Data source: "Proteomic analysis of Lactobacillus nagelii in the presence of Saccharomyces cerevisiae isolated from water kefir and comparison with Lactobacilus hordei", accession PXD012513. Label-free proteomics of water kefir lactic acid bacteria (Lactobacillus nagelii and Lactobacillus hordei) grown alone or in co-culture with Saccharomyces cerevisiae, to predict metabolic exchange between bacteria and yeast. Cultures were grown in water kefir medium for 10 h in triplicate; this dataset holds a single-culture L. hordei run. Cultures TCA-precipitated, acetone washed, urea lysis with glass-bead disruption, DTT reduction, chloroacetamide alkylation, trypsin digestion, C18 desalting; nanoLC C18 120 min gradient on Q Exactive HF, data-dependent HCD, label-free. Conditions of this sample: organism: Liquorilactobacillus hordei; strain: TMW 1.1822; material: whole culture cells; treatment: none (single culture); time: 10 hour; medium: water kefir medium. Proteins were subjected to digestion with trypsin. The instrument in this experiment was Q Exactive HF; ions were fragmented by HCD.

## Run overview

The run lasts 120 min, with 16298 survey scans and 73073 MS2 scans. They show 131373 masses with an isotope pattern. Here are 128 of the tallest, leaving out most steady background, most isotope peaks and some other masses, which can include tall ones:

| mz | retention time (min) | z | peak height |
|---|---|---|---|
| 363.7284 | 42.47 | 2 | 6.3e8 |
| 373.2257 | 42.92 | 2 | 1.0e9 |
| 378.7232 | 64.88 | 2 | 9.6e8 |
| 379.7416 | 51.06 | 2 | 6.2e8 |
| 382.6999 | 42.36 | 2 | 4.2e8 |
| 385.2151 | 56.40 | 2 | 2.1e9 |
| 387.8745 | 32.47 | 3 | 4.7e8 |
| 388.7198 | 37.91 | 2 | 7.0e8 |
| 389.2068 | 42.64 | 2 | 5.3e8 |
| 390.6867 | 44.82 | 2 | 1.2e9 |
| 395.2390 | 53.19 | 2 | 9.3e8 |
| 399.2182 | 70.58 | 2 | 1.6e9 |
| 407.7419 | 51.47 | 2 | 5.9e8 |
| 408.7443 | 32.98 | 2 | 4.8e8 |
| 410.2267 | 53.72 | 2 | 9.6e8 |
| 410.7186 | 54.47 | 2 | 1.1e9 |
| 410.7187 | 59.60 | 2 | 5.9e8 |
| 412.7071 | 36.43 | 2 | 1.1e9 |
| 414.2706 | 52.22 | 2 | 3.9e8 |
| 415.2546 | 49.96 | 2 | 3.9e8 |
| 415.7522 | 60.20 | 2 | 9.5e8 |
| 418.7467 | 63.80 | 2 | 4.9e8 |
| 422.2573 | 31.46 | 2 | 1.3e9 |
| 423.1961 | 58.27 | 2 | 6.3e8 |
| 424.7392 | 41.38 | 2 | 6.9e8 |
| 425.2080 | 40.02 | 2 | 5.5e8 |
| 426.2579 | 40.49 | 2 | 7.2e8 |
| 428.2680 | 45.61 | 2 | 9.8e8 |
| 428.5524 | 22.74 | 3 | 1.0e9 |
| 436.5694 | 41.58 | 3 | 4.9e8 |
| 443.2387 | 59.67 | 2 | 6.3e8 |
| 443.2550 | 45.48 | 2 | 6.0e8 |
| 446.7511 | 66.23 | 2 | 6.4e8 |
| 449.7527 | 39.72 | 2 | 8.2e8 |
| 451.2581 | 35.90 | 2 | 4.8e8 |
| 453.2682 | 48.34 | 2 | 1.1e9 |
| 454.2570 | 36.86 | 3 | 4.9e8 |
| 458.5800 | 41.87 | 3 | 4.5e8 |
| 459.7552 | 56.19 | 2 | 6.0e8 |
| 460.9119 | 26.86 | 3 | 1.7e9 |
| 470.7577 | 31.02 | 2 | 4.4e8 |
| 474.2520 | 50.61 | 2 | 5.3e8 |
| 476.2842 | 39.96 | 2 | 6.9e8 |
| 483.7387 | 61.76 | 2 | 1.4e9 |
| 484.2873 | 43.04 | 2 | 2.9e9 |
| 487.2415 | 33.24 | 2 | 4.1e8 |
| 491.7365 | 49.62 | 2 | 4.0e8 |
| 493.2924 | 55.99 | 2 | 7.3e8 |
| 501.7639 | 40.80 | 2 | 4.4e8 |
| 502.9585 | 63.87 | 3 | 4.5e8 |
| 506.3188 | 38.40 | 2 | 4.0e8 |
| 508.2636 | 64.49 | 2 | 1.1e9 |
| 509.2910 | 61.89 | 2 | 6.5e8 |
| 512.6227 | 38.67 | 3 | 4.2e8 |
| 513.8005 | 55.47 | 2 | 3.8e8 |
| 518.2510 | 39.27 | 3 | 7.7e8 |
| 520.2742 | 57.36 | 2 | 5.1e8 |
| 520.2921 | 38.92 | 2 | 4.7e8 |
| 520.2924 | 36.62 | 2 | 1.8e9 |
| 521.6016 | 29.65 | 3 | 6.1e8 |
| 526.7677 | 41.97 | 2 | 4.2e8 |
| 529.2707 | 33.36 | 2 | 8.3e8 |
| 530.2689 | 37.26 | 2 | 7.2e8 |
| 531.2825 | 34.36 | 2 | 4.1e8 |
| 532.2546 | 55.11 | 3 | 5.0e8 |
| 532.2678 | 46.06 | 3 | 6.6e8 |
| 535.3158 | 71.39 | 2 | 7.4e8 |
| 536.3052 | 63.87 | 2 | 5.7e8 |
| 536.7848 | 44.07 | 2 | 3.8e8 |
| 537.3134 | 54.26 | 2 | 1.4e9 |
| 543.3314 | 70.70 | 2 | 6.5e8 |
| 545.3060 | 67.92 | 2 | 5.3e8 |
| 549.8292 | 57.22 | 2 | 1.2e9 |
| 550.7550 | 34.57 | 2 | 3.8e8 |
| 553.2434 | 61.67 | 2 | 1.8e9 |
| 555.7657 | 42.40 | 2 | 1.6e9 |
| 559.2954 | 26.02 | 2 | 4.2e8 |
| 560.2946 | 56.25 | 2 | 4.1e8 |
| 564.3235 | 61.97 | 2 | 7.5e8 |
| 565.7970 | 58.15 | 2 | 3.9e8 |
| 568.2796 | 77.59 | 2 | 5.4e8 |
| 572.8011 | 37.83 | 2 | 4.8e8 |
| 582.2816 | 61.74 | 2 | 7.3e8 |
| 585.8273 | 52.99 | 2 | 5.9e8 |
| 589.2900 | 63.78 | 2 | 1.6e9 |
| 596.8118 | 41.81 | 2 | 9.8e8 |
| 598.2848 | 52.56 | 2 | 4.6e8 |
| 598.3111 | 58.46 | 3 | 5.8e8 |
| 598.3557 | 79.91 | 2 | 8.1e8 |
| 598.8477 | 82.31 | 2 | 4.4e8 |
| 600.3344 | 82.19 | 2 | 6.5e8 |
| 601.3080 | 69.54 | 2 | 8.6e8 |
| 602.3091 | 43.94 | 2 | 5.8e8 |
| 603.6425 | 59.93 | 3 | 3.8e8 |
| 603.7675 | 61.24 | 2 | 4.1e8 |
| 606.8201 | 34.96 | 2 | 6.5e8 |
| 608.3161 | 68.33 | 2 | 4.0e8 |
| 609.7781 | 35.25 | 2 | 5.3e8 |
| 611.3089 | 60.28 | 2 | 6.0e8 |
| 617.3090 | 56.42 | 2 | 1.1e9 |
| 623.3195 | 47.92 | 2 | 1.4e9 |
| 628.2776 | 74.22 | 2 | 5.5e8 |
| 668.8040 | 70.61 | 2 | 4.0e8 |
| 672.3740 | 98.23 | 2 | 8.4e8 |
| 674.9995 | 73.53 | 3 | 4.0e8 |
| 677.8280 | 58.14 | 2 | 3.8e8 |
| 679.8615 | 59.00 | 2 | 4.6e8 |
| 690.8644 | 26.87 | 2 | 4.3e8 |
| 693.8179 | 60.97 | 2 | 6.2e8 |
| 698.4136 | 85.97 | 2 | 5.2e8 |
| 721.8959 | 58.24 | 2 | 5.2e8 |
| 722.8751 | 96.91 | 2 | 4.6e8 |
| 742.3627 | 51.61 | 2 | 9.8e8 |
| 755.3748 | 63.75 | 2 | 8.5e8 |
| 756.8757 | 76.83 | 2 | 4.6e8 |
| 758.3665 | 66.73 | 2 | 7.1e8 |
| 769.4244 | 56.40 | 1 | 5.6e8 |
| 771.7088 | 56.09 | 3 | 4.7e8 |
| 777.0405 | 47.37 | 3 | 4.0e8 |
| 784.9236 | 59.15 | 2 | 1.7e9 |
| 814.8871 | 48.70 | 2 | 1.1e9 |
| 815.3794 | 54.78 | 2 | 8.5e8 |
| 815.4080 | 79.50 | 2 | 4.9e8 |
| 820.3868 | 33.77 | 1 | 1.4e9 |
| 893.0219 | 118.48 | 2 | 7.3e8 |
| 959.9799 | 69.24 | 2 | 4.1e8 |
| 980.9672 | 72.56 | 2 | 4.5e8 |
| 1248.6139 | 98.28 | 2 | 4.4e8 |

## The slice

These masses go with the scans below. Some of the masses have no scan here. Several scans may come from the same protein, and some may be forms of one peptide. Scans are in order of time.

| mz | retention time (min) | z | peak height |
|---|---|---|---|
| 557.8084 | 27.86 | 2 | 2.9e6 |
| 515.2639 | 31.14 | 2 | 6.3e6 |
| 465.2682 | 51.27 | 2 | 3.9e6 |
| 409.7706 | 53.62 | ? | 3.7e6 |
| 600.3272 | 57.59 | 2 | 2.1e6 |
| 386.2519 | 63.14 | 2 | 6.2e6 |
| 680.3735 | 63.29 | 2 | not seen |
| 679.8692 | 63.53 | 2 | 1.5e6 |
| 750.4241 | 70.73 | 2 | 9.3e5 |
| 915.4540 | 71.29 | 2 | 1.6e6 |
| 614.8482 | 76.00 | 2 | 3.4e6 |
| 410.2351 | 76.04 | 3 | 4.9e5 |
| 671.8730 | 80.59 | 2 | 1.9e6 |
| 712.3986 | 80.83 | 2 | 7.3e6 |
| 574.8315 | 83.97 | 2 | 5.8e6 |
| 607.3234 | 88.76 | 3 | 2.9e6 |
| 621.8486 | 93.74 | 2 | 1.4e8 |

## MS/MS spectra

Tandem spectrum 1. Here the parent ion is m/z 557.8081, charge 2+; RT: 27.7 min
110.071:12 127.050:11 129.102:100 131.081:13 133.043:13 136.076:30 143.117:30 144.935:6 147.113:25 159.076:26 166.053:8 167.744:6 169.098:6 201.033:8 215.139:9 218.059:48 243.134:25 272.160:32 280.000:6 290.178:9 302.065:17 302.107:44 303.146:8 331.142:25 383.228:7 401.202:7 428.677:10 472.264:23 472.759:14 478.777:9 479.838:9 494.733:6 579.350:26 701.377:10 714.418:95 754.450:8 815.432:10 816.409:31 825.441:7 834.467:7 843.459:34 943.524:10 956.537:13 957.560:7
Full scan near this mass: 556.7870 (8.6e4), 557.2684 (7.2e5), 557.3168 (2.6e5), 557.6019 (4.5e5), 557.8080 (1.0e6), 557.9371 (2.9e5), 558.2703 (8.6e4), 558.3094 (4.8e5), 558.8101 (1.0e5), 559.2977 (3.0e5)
Matched peaks:
- y1-H2O, 129.102
- a2, 131.081
- y1, 147.113
- b2, 159.076
- b3, 272.160
- b4, 401.202
- y8 2+, 478.777
- y6, 714.418
- y7-H2O, 825.441
- y7, 843.459
- y8, 956.537
Likeliest peptide: SALEPNEVKK, 0.90
Protein: Septum site-determining protein MinD (BSQ49_04700, A0A3S6QTC1, Liquorilactobacillus hordei)

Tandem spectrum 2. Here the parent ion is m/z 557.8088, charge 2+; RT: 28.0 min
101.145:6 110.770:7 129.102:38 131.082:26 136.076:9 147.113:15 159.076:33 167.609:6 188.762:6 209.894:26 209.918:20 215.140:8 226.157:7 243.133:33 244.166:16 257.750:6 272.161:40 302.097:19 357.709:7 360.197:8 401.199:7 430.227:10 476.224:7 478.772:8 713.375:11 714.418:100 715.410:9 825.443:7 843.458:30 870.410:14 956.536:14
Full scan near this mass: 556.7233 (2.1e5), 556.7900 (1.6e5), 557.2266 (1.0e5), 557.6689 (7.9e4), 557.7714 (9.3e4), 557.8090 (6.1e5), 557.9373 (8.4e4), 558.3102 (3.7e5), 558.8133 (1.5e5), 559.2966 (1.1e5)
Same precursor as scan 1 and at about the same time. Shared peaks include that scan's b2, b3, b4, y1, y6, y7, y8 and y8 2+.
Matched peaks:
- y1-H2O, 129.102
- a2, 131.082
- y1, 147.113
- b2, 159.076
- internal LE-CO, 215.140
- internal LE, 243.133
- a3, 244.166
- b3, 272.161
- y6 2+, 357.709
- b4, 401.199
- y8 2+, 478.772
- y6, 714.418
- y7-H2O, 825.443
- y7, 843.458
- y8, 956.536
Likeliest peptide: SALEPNEVKK, 0.90
Protein: Septum site-determining protein MinD (BSQ49_04700, A0A3S6QTC1, Liquorilactobacillus hordei)

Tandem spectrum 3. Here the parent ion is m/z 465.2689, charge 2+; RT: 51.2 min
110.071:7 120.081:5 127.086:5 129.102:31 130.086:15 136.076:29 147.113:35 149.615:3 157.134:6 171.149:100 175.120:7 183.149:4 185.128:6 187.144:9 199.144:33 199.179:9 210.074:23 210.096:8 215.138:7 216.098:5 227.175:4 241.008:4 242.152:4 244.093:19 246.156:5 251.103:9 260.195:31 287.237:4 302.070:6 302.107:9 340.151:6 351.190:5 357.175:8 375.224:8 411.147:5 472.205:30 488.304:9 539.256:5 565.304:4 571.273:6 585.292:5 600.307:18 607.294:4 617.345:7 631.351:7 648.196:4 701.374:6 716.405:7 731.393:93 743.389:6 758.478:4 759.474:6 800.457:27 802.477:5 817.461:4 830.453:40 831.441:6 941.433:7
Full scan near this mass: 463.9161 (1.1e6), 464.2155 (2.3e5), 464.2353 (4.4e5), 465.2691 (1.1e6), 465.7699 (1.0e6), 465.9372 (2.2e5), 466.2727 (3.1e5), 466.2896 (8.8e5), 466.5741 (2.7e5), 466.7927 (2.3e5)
Matched peaks:
- y1-H2O, 129.102
- y1-NH3, 130.086
- y1, 147.113
- a2, 171.149
- b2, 199.144
- internal NE-CO, 216.098
- internal NE, 244.093
- y2, 260.195
- internal NEI, 357.175
- y3, 375.224
- internal NEID, 472.205
- y4, 488.304
- y5, 617.345
- y6, 731.393
- y7, 830.453
Likeliest peptide: VVNEIDIK, 0.99
Protein: Ribonucleotide reductase stimulatory protein (BSQ49_02850, A0A3S6QMT1, Liquorilactobacillus hordei)

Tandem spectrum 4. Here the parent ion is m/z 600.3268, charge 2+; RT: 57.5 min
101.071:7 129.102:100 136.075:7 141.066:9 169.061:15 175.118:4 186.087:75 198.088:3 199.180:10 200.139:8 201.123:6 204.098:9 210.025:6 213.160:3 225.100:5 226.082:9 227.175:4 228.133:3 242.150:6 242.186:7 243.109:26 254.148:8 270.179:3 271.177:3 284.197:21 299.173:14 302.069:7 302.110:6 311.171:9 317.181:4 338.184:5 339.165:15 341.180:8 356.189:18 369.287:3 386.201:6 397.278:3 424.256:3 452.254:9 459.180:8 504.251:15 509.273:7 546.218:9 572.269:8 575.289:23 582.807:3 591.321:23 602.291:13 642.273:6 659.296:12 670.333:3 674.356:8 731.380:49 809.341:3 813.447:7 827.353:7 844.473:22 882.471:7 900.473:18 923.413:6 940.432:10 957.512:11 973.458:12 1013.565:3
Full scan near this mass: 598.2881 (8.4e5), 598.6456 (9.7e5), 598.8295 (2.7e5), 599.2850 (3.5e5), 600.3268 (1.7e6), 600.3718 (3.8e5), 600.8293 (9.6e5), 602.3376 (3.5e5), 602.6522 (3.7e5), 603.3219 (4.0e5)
Matched peaks:
- a1, 101.071
- y1, 175.118
- b2-H2O, 225.100
- b2-NH3, 226.082
- internal GVA, 228.133
- b2, 243.109
- internal LGV, 270.179
- internal LLG, 284.197
- b3-H2O, 338.184
- b3-NH3, 339.165
- b3, 356.189
- b4-NH3, 452.254
- y5, 504.251
- b5-NH3, 509.273
- y6, 575.289
- p-H2O 2+, 591.321
- y7, 674.356
- y8, 731.380
- y9, 844.473
Likeliest peptide: QNLLGVAGTGNR, 0.99
Protein: Ribonucleotide reductase stimulatory protein (BSQ49_02850, A0A3S6QMT1, Liquorilactobacillus hordei)

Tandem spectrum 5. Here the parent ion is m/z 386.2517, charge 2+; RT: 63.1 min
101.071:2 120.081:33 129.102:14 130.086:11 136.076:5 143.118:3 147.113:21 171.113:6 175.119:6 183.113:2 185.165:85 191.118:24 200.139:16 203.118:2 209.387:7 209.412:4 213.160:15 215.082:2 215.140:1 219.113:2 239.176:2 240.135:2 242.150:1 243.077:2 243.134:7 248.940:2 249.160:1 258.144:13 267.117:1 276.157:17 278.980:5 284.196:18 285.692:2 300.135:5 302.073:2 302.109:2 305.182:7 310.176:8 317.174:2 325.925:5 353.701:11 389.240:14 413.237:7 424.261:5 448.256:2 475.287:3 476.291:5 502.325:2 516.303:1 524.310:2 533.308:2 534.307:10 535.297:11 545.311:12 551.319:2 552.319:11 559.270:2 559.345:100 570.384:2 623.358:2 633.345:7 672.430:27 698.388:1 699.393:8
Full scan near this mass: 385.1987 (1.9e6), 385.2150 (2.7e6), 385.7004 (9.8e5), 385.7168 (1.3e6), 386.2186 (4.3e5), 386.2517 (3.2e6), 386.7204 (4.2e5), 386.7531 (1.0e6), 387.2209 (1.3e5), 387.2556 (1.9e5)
Matched peaks:
- y1-H2O, 129.102
- y1-NH3, 130.086
- internal IG-CO, 143.118
- y1, 147.113
- internal IG, 171.113
- a2, 185.165
- b2, 213.160
- internal LE-CO, 215.140
- internal LE, 243.134
- y2-H2O, 258.144
- y2, 276.157
- internal IGL, 284.196
- y3, 389.240
- internal GLLE, 413.237
- y4, 502.325
- y5, 559.345
- y6, 672.430
Likeliest peptide: VIGLLEK, 0.99
Protein: Septum site-determining protein MinD (BSQ49_04700, A0A3S6QTC1, Liquorilactobacillus hordei)

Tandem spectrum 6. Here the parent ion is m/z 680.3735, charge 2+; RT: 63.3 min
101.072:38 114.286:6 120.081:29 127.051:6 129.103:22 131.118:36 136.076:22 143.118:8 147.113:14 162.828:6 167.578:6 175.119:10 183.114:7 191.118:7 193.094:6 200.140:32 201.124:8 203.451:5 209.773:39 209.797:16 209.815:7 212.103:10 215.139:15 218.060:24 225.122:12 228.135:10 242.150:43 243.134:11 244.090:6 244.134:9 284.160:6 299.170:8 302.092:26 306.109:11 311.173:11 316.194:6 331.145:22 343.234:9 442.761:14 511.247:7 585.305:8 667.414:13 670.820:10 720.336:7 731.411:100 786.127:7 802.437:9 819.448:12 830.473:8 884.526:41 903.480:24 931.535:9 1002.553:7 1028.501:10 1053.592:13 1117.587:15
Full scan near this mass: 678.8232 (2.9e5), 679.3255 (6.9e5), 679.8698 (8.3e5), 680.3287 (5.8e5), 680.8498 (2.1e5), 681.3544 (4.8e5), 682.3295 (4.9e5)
Matched peaks:
- imm(Q), 101.072
- y1-H2O, 129.103
- y1, 147.113
- b2-NH3, 225.122
- b2, 242.150
- b3, 299.170
- b5-H2O, 511.247
- internal PLM[Oxidation]NI, 585.305
- y6-CH4SO, 667.414
- y6, 731.411
- y7, 830.473
- y8, 931.535
- y10-CH4SO, 1053.592
- y10, 1117.587
Likeliest peptide: LQGETVPLM[Oxidation]NIK isolated at M+1, 0.99
Protein: Septum site-determining protein MinD (BSQ49_04700, A0A3S6QTC1, Liquorilactobacillus hordei)

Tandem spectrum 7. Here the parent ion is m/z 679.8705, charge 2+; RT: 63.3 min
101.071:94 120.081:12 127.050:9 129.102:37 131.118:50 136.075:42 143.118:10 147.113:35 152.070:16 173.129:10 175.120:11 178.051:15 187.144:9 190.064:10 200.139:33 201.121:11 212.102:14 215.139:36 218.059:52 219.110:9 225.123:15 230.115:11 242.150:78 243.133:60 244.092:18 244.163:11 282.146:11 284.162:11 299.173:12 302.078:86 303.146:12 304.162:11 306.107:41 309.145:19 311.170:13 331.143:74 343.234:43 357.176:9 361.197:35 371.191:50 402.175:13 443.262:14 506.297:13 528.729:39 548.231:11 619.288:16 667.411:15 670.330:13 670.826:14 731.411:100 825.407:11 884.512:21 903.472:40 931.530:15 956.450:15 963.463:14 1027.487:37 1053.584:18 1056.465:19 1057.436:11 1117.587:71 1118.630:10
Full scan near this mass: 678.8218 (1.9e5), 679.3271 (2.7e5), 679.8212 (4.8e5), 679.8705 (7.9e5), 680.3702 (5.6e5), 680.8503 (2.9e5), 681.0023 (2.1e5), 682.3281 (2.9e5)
Matched peaks:
- imm(Q), 101.071
- y1-H2O, 129.102
- y1, 147.113
- b2-NH3, 225.123
- b2, 242.150
- b3-NH3, 282.146
- b3, 299.173
- y6-CH4SO, 667.411
- y6, 731.411
- y8, 931.530
- y10, 1117.587
Likeliest peptide: LQGETVPLM[Oxidation]NIK, 0.90
Protein: Septum site-determining protein MinD (BSQ49_04700, A0A3S6QTC1, Liquorilactobacillus hordei)

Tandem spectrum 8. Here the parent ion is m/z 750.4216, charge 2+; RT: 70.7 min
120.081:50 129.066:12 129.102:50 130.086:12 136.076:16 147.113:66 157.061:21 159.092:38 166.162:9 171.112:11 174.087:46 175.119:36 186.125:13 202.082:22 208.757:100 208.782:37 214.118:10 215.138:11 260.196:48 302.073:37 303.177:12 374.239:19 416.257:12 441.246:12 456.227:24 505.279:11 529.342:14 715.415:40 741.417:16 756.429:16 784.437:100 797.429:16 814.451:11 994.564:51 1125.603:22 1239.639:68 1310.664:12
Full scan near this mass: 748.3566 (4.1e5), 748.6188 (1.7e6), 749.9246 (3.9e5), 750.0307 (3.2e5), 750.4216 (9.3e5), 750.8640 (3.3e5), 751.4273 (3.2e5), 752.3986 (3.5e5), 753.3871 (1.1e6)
Matched peaks:
- y1-H2O, 129.102
- y1-NH3, 130.086
- y1, 147.113
- y2, 260.196
- y3, 374.239
- b8 2+, 441.246
- internal PLMN, 456.227
- y4, 505.279
- y6, 715.415
- a7, 756.429
- b7, 784.437
- b9, 994.564
- b10, 1125.603
- b11, 1239.639
Likeliest peptide: RLQGETVPLMNIK isolated at M+1, 0.99
Protein: Septum site-determining protein MinD (BSQ49_04700, A0A3S6QTC1, Liquorilactobacillus hordei)

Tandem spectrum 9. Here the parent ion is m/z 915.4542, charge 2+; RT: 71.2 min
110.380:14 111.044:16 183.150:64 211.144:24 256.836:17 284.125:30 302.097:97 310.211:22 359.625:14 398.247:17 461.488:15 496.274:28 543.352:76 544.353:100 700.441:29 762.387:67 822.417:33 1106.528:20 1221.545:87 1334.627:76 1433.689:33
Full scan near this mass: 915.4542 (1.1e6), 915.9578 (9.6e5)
Matched peaks:
- internal PI-CO, 183.150
- internal PI, 211.144
- b3, 284.125
- internal PIV, 310.211
- b5, 496.274
- y7, 762.387
- y15 2+, 822.417
- y10, 1106.528
- y11, 1221.545
- y12, 1334.627
- y13, 1433.689
Likeliest peptide: GEPIVLDETNPAAQGYR, 0.90
Protein: Septum site-determining protein MinD (BSQ49_04700, A0A3S6QTC1, Liquorilactobacillus hordei)

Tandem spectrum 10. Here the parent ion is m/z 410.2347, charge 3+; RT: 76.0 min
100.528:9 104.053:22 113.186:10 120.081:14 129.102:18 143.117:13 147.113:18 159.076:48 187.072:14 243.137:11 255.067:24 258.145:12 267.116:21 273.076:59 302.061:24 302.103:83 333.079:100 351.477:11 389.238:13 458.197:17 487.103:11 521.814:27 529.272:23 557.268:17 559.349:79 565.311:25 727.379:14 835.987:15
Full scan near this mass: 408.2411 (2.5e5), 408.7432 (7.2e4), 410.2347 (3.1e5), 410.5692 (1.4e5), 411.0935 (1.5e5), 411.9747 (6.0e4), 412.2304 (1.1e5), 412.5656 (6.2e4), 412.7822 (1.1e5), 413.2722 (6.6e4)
Against scan 5, this peptide measures about 457.19 Da heavier. Recurring here: scan 5's y1, y3 and y5.
Matched peaks:
- y1-H2O, 129.102
- y1, 147.113
- a2, 159.076
- b2, 187.072
- y2-H2O, 258.145
- b3, 302.103
- y3, 389.238
- b4, 458.197
- y9 2+, 521.814
- a5, 529.272
- b5, 557.268
- y5, 559.349
- b7, 727.379
Likeliest peptide: DADRVIGLLEK, 0.99
Protein: Septum site-determining protein MinD (BSQ49_04700, A0A3S6QTC1, Liquorilactobacillus hordei)

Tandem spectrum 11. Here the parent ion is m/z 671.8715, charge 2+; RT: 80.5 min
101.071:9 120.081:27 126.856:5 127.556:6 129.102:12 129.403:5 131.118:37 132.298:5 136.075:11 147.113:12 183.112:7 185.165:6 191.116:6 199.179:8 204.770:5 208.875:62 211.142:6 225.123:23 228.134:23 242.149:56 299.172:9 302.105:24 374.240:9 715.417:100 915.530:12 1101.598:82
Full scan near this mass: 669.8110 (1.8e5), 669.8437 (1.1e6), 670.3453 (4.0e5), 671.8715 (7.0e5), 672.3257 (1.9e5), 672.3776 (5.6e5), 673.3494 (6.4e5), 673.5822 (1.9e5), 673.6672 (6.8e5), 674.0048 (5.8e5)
Compared with scan 7, this peptide measures about 16.00 Da lighter. Shared peaks include that scan's b2, b3 and y1. Shifted by that mass: scan 7's y6 to 715.417, y8 to 915.530, y10 to 1101.598.
Matched peaks:
- imm(Q), 101.071
- y1-H2O, 129.102
- y1, 147.113
- internal PL, 211.142
- b2-NH3, 225.123
- internal NI, 228.134
- b2, 242.149
- b3, 299.172
- y3, 374.240
- y6, 715.417
- y8, 915.530
- y10, 1101.598
Likeliest peptide: LQGETVPLMNIK, 0.99
Protein: Septum site-determining protein MinD (BSQ49_04700, A0A3S6QTC1, Liquorilactobacillus hordei)

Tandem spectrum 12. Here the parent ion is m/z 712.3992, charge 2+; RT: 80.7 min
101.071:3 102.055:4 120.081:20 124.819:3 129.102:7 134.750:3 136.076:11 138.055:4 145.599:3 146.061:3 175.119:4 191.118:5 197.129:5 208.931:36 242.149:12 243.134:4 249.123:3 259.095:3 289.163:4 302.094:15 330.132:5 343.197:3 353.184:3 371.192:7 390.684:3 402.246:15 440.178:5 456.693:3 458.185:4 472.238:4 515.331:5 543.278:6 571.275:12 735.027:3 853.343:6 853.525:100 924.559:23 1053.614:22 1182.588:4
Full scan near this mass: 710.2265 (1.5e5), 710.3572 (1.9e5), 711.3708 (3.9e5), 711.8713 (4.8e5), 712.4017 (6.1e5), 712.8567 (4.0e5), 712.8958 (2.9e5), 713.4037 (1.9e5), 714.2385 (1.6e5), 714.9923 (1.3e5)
Matched peaks:
- a2, 101.071
- imm(E), 102.055
- y1, 175.119
- b3, 242.149
- internal LE, 243.134
- y2, 289.163
- internal EEA, 330.132
- a4, 343.197
- b4-H2O, 353.184
- b4, 371.192
- y3, 402.246
- y4, 515.331
- a6, 543.278
- b6, 571.275
- y7, 853.525
- y8, 924.559
- y9, 1053.614
Likeliest peptide: AGLEEAPQLIINR, 0.99
Protein: Septum site-determining protein MinD (BSQ49_04700, A0A3S6QTC1, Liquorilactobacillus hordei)

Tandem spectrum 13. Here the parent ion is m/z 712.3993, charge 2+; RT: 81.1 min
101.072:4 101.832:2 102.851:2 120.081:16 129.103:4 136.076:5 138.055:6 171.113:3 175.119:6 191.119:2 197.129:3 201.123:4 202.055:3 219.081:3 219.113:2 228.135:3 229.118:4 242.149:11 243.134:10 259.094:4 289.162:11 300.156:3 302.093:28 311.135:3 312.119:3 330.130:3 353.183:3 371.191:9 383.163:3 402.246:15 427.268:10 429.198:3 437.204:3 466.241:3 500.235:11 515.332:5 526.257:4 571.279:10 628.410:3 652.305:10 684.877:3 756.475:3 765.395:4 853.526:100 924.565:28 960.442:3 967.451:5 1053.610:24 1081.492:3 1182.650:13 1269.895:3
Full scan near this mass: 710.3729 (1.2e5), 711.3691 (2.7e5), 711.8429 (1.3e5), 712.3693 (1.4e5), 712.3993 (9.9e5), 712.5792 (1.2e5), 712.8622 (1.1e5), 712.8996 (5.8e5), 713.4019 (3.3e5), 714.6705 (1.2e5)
Same precursor as scan 12 and at about the same time. Shared peaks include that scan's b6, y1, y2, y3, y4, y7, y8 and y9.
Matched peaks:
- a2, 101.072
- internal GL, 171.113
- y1, 175.119
- internal IN, 228.135
- b3, 242.149
- internal LE, 243.134
- internal EE, 259.094
- y2, 289.162
- internal GLE, 300.156
- internal EEA-H2O, 312.119
- internal EEA, 330.130
- b4-H2O, 353.183
- b4, 371.191
- y3, 402.246
- y7 2+, 427.268
- internal GLEE, 429.198
- b5, 500.235
- y4, 515.332
- b6, 571.279
- y5, 628.410
- y6, 756.475
- y7, 853.526
- y8, 924.565
- y9, 1053.610
- y10, 1182.650
Likeliest peptide: AGLEEAPQLIINR, 0.99
Protein: Septum site-determining protein MinD (BSQ49_04700, A0A3S6QTC1, Liquorilactobacillus hordei)

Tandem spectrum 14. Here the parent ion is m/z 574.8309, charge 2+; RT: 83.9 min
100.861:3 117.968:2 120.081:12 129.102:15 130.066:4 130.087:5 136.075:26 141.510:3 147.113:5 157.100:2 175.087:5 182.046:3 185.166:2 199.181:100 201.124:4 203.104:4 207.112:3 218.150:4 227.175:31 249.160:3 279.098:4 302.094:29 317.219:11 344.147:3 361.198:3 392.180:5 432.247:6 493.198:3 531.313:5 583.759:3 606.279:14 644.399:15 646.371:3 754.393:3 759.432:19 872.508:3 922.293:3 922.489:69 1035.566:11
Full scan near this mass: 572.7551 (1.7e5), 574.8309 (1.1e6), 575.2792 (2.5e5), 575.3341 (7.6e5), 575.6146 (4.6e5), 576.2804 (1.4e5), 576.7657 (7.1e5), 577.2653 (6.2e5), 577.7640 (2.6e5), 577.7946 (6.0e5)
Matched peaks:
- y1-H2O, 129.102
- y1-NH3, 130.087
- imm(Y), 136.075
- y1, 147.113
- a2, 199.181
- y2-NH3, 201.124
- y2, 218.150
- b2, 227.175
- internal YD, 279.098
- y3, 317.219
- internal IYD, 392.180
- y4, 432.247
- y5, 531.313
- y6, 644.399
- y7, 759.432
- y8, 922.489
- y9, 1035.566
Likeliest peptide: IIYDIVDVAK, 0.99
Protein: Septum site-determining protein MinD (BSQ49_04700, A0A3S6QTC1, Liquorilactobacillus hordei)

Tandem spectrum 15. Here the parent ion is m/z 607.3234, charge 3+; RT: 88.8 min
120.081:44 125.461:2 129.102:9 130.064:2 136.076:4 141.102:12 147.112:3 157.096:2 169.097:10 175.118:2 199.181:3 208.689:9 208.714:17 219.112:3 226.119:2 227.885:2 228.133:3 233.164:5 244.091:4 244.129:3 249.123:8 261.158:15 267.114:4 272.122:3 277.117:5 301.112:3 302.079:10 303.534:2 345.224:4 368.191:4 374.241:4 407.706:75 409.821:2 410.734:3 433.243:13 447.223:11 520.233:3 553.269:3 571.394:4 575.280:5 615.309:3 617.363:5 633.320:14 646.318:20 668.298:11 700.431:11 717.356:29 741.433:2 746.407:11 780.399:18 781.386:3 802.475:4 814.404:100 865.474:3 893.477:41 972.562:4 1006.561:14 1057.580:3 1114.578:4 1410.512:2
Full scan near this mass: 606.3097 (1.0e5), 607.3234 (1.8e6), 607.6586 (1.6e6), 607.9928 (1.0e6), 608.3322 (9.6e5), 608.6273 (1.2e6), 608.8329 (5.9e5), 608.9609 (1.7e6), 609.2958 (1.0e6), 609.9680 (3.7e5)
Matched peaks:
- imm(F), 120.081
- y1-H2O, 129.102
- internal PA-CO, 141.102
- y1, 147.112
- internal PA, 169.097
- internal LF-CO, 233.164
- y2-H2O, 244.129
- a2, 249.123
- internal LF, 261.158
- b2, 277.117
- internal NAD, 301.112
- internal PAAQ, 368.191
- internal LFL, 374.241
- y8 2+, 407.706
- y4, 447.223
- b4, 520.233
- internal PAAQNA, 553.269
- y5, 575.280
- b5-H2O, 615.309
- b5, 633.320
- y6, 646.318
- y7, 717.356
- b6, 780.399
- y8, 814.404
- b7, 893.477
- b8, 1006.561
Likeliest peptide: FEDKLFLLPAAQNADK, 0.99
Protein: Septum site-determining protein MinD (BSQ49_04700, A0A3S6QTC1, Liquorilactobacillus hordei)

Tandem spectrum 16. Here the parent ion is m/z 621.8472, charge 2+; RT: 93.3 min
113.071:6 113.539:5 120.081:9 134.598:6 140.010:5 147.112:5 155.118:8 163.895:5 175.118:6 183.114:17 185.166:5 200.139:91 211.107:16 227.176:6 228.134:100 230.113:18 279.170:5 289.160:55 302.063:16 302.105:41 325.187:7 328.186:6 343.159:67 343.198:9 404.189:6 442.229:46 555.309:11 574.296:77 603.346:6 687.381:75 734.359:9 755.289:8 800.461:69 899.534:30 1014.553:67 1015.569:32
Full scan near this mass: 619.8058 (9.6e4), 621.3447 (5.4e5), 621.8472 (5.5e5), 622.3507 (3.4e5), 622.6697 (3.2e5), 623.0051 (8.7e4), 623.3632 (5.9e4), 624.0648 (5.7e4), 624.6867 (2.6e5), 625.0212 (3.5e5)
Matched peaks:
- y1, 175.118
- a2, 200.139
- b2-NH3, 211.107
- internal IL, 227.176
- b2, 228.134
- y2, 289.160
- internal LDV, 328.186
- b3, 343.159
- y3, 404.189
- b4, 442.229
- b5, 555.309
- y5, 574.296
- y6, 687.381
- y7, 800.461
- y8, 899.534
- y9, 1014.553
Likeliest peptide: NLDVILGLDNR isolated at M+1, 0.99
Protein: Septum site-determining protein MinD (BSQ49_04700, A0A3S6QTC1, Liquorilactobacillus hordei)

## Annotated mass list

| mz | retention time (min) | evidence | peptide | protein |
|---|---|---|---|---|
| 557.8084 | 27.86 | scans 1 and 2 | SALEPNEVKK | Septum site-determining protein MinD (A0A3S6QTC1) |
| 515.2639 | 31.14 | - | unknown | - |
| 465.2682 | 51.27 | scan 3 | VVNEIDIK | Ribonucleotide reductase stimulatory protein (A0A3S6QMT1) |
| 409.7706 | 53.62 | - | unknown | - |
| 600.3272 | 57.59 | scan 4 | QNLLGVAGTGNR | Ribonucleotide reductase stimulatory protein (A0A3S6QMT1) |
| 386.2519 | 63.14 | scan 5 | VIGLLEK | Septum site-determining protein MinD (A0A3S6QTC1) |
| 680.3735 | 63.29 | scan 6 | LQGETVPLM[Oxidation]NIK isolated at M+1 | Septum site-determining protein MinD (A0A3S6QTC1) |
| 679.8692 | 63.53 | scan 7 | LQGETVPLM[Oxidation]NIK | Septum site-determining protein MinD (A0A3S6QTC1) |
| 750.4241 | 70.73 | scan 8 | RLQGETVPLMNIK isolated at M+1 | Septum site-determining protein MinD (A0A3S6QTC1) |
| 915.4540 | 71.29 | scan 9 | GEPIVLDETNPAAQGYR | Septum site-determining protein MinD (A0A3S6QTC1) |
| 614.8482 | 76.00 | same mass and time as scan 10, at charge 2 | DADRVIGLLEK | Septum site-determining protein MinD (A0A3S6QTC1) |
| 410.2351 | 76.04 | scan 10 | DADRVIGLLEK | Septum site-determining protein MinD (A0A3S6QTC1) |
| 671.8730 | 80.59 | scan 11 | LQGETVPLMNIK | Septum site-determining protein MinD (A0A3S6QTC1) |
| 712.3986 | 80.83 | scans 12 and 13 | AGLEEAPQLIINR | Septum site-determining protein MinD (A0A3S6QTC1) |
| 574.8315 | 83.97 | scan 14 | IIYDIVDVAK | Septum site-determining protein MinD (A0A3S6QTC1) |
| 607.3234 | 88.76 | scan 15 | FEDKLFLLPAAQNADK | Septum site-determining protein MinD (A0A3S6QTC1) |
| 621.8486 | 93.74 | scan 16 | NLDVILGLDNR isolated at M+1 | Septum site-determining protein MinD (A0A3S6QTC1) |

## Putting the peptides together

- Scans 1, 2, 5, 6, 7, 8, 9, 10, 11, 12, 13, 14, 15 and 16: 10 peptides of Septum site-determining protein MinD (BSQ49_04700, A0A3S6QTC1, Liquorilactobacillus hordei). These scans cover residues 45-65, 80-105, 152-175, 217-233 and 238-250 of its 268 residues.
- Scans 3 and 4: 2 peptides of Ribonucleotide reductase stimulatory protein (BSQ49_02850, A0A3S6QMT1, Liquorilactobacillus hordei). These scans cover residues 65-76 and 116-123 of its 126 residues.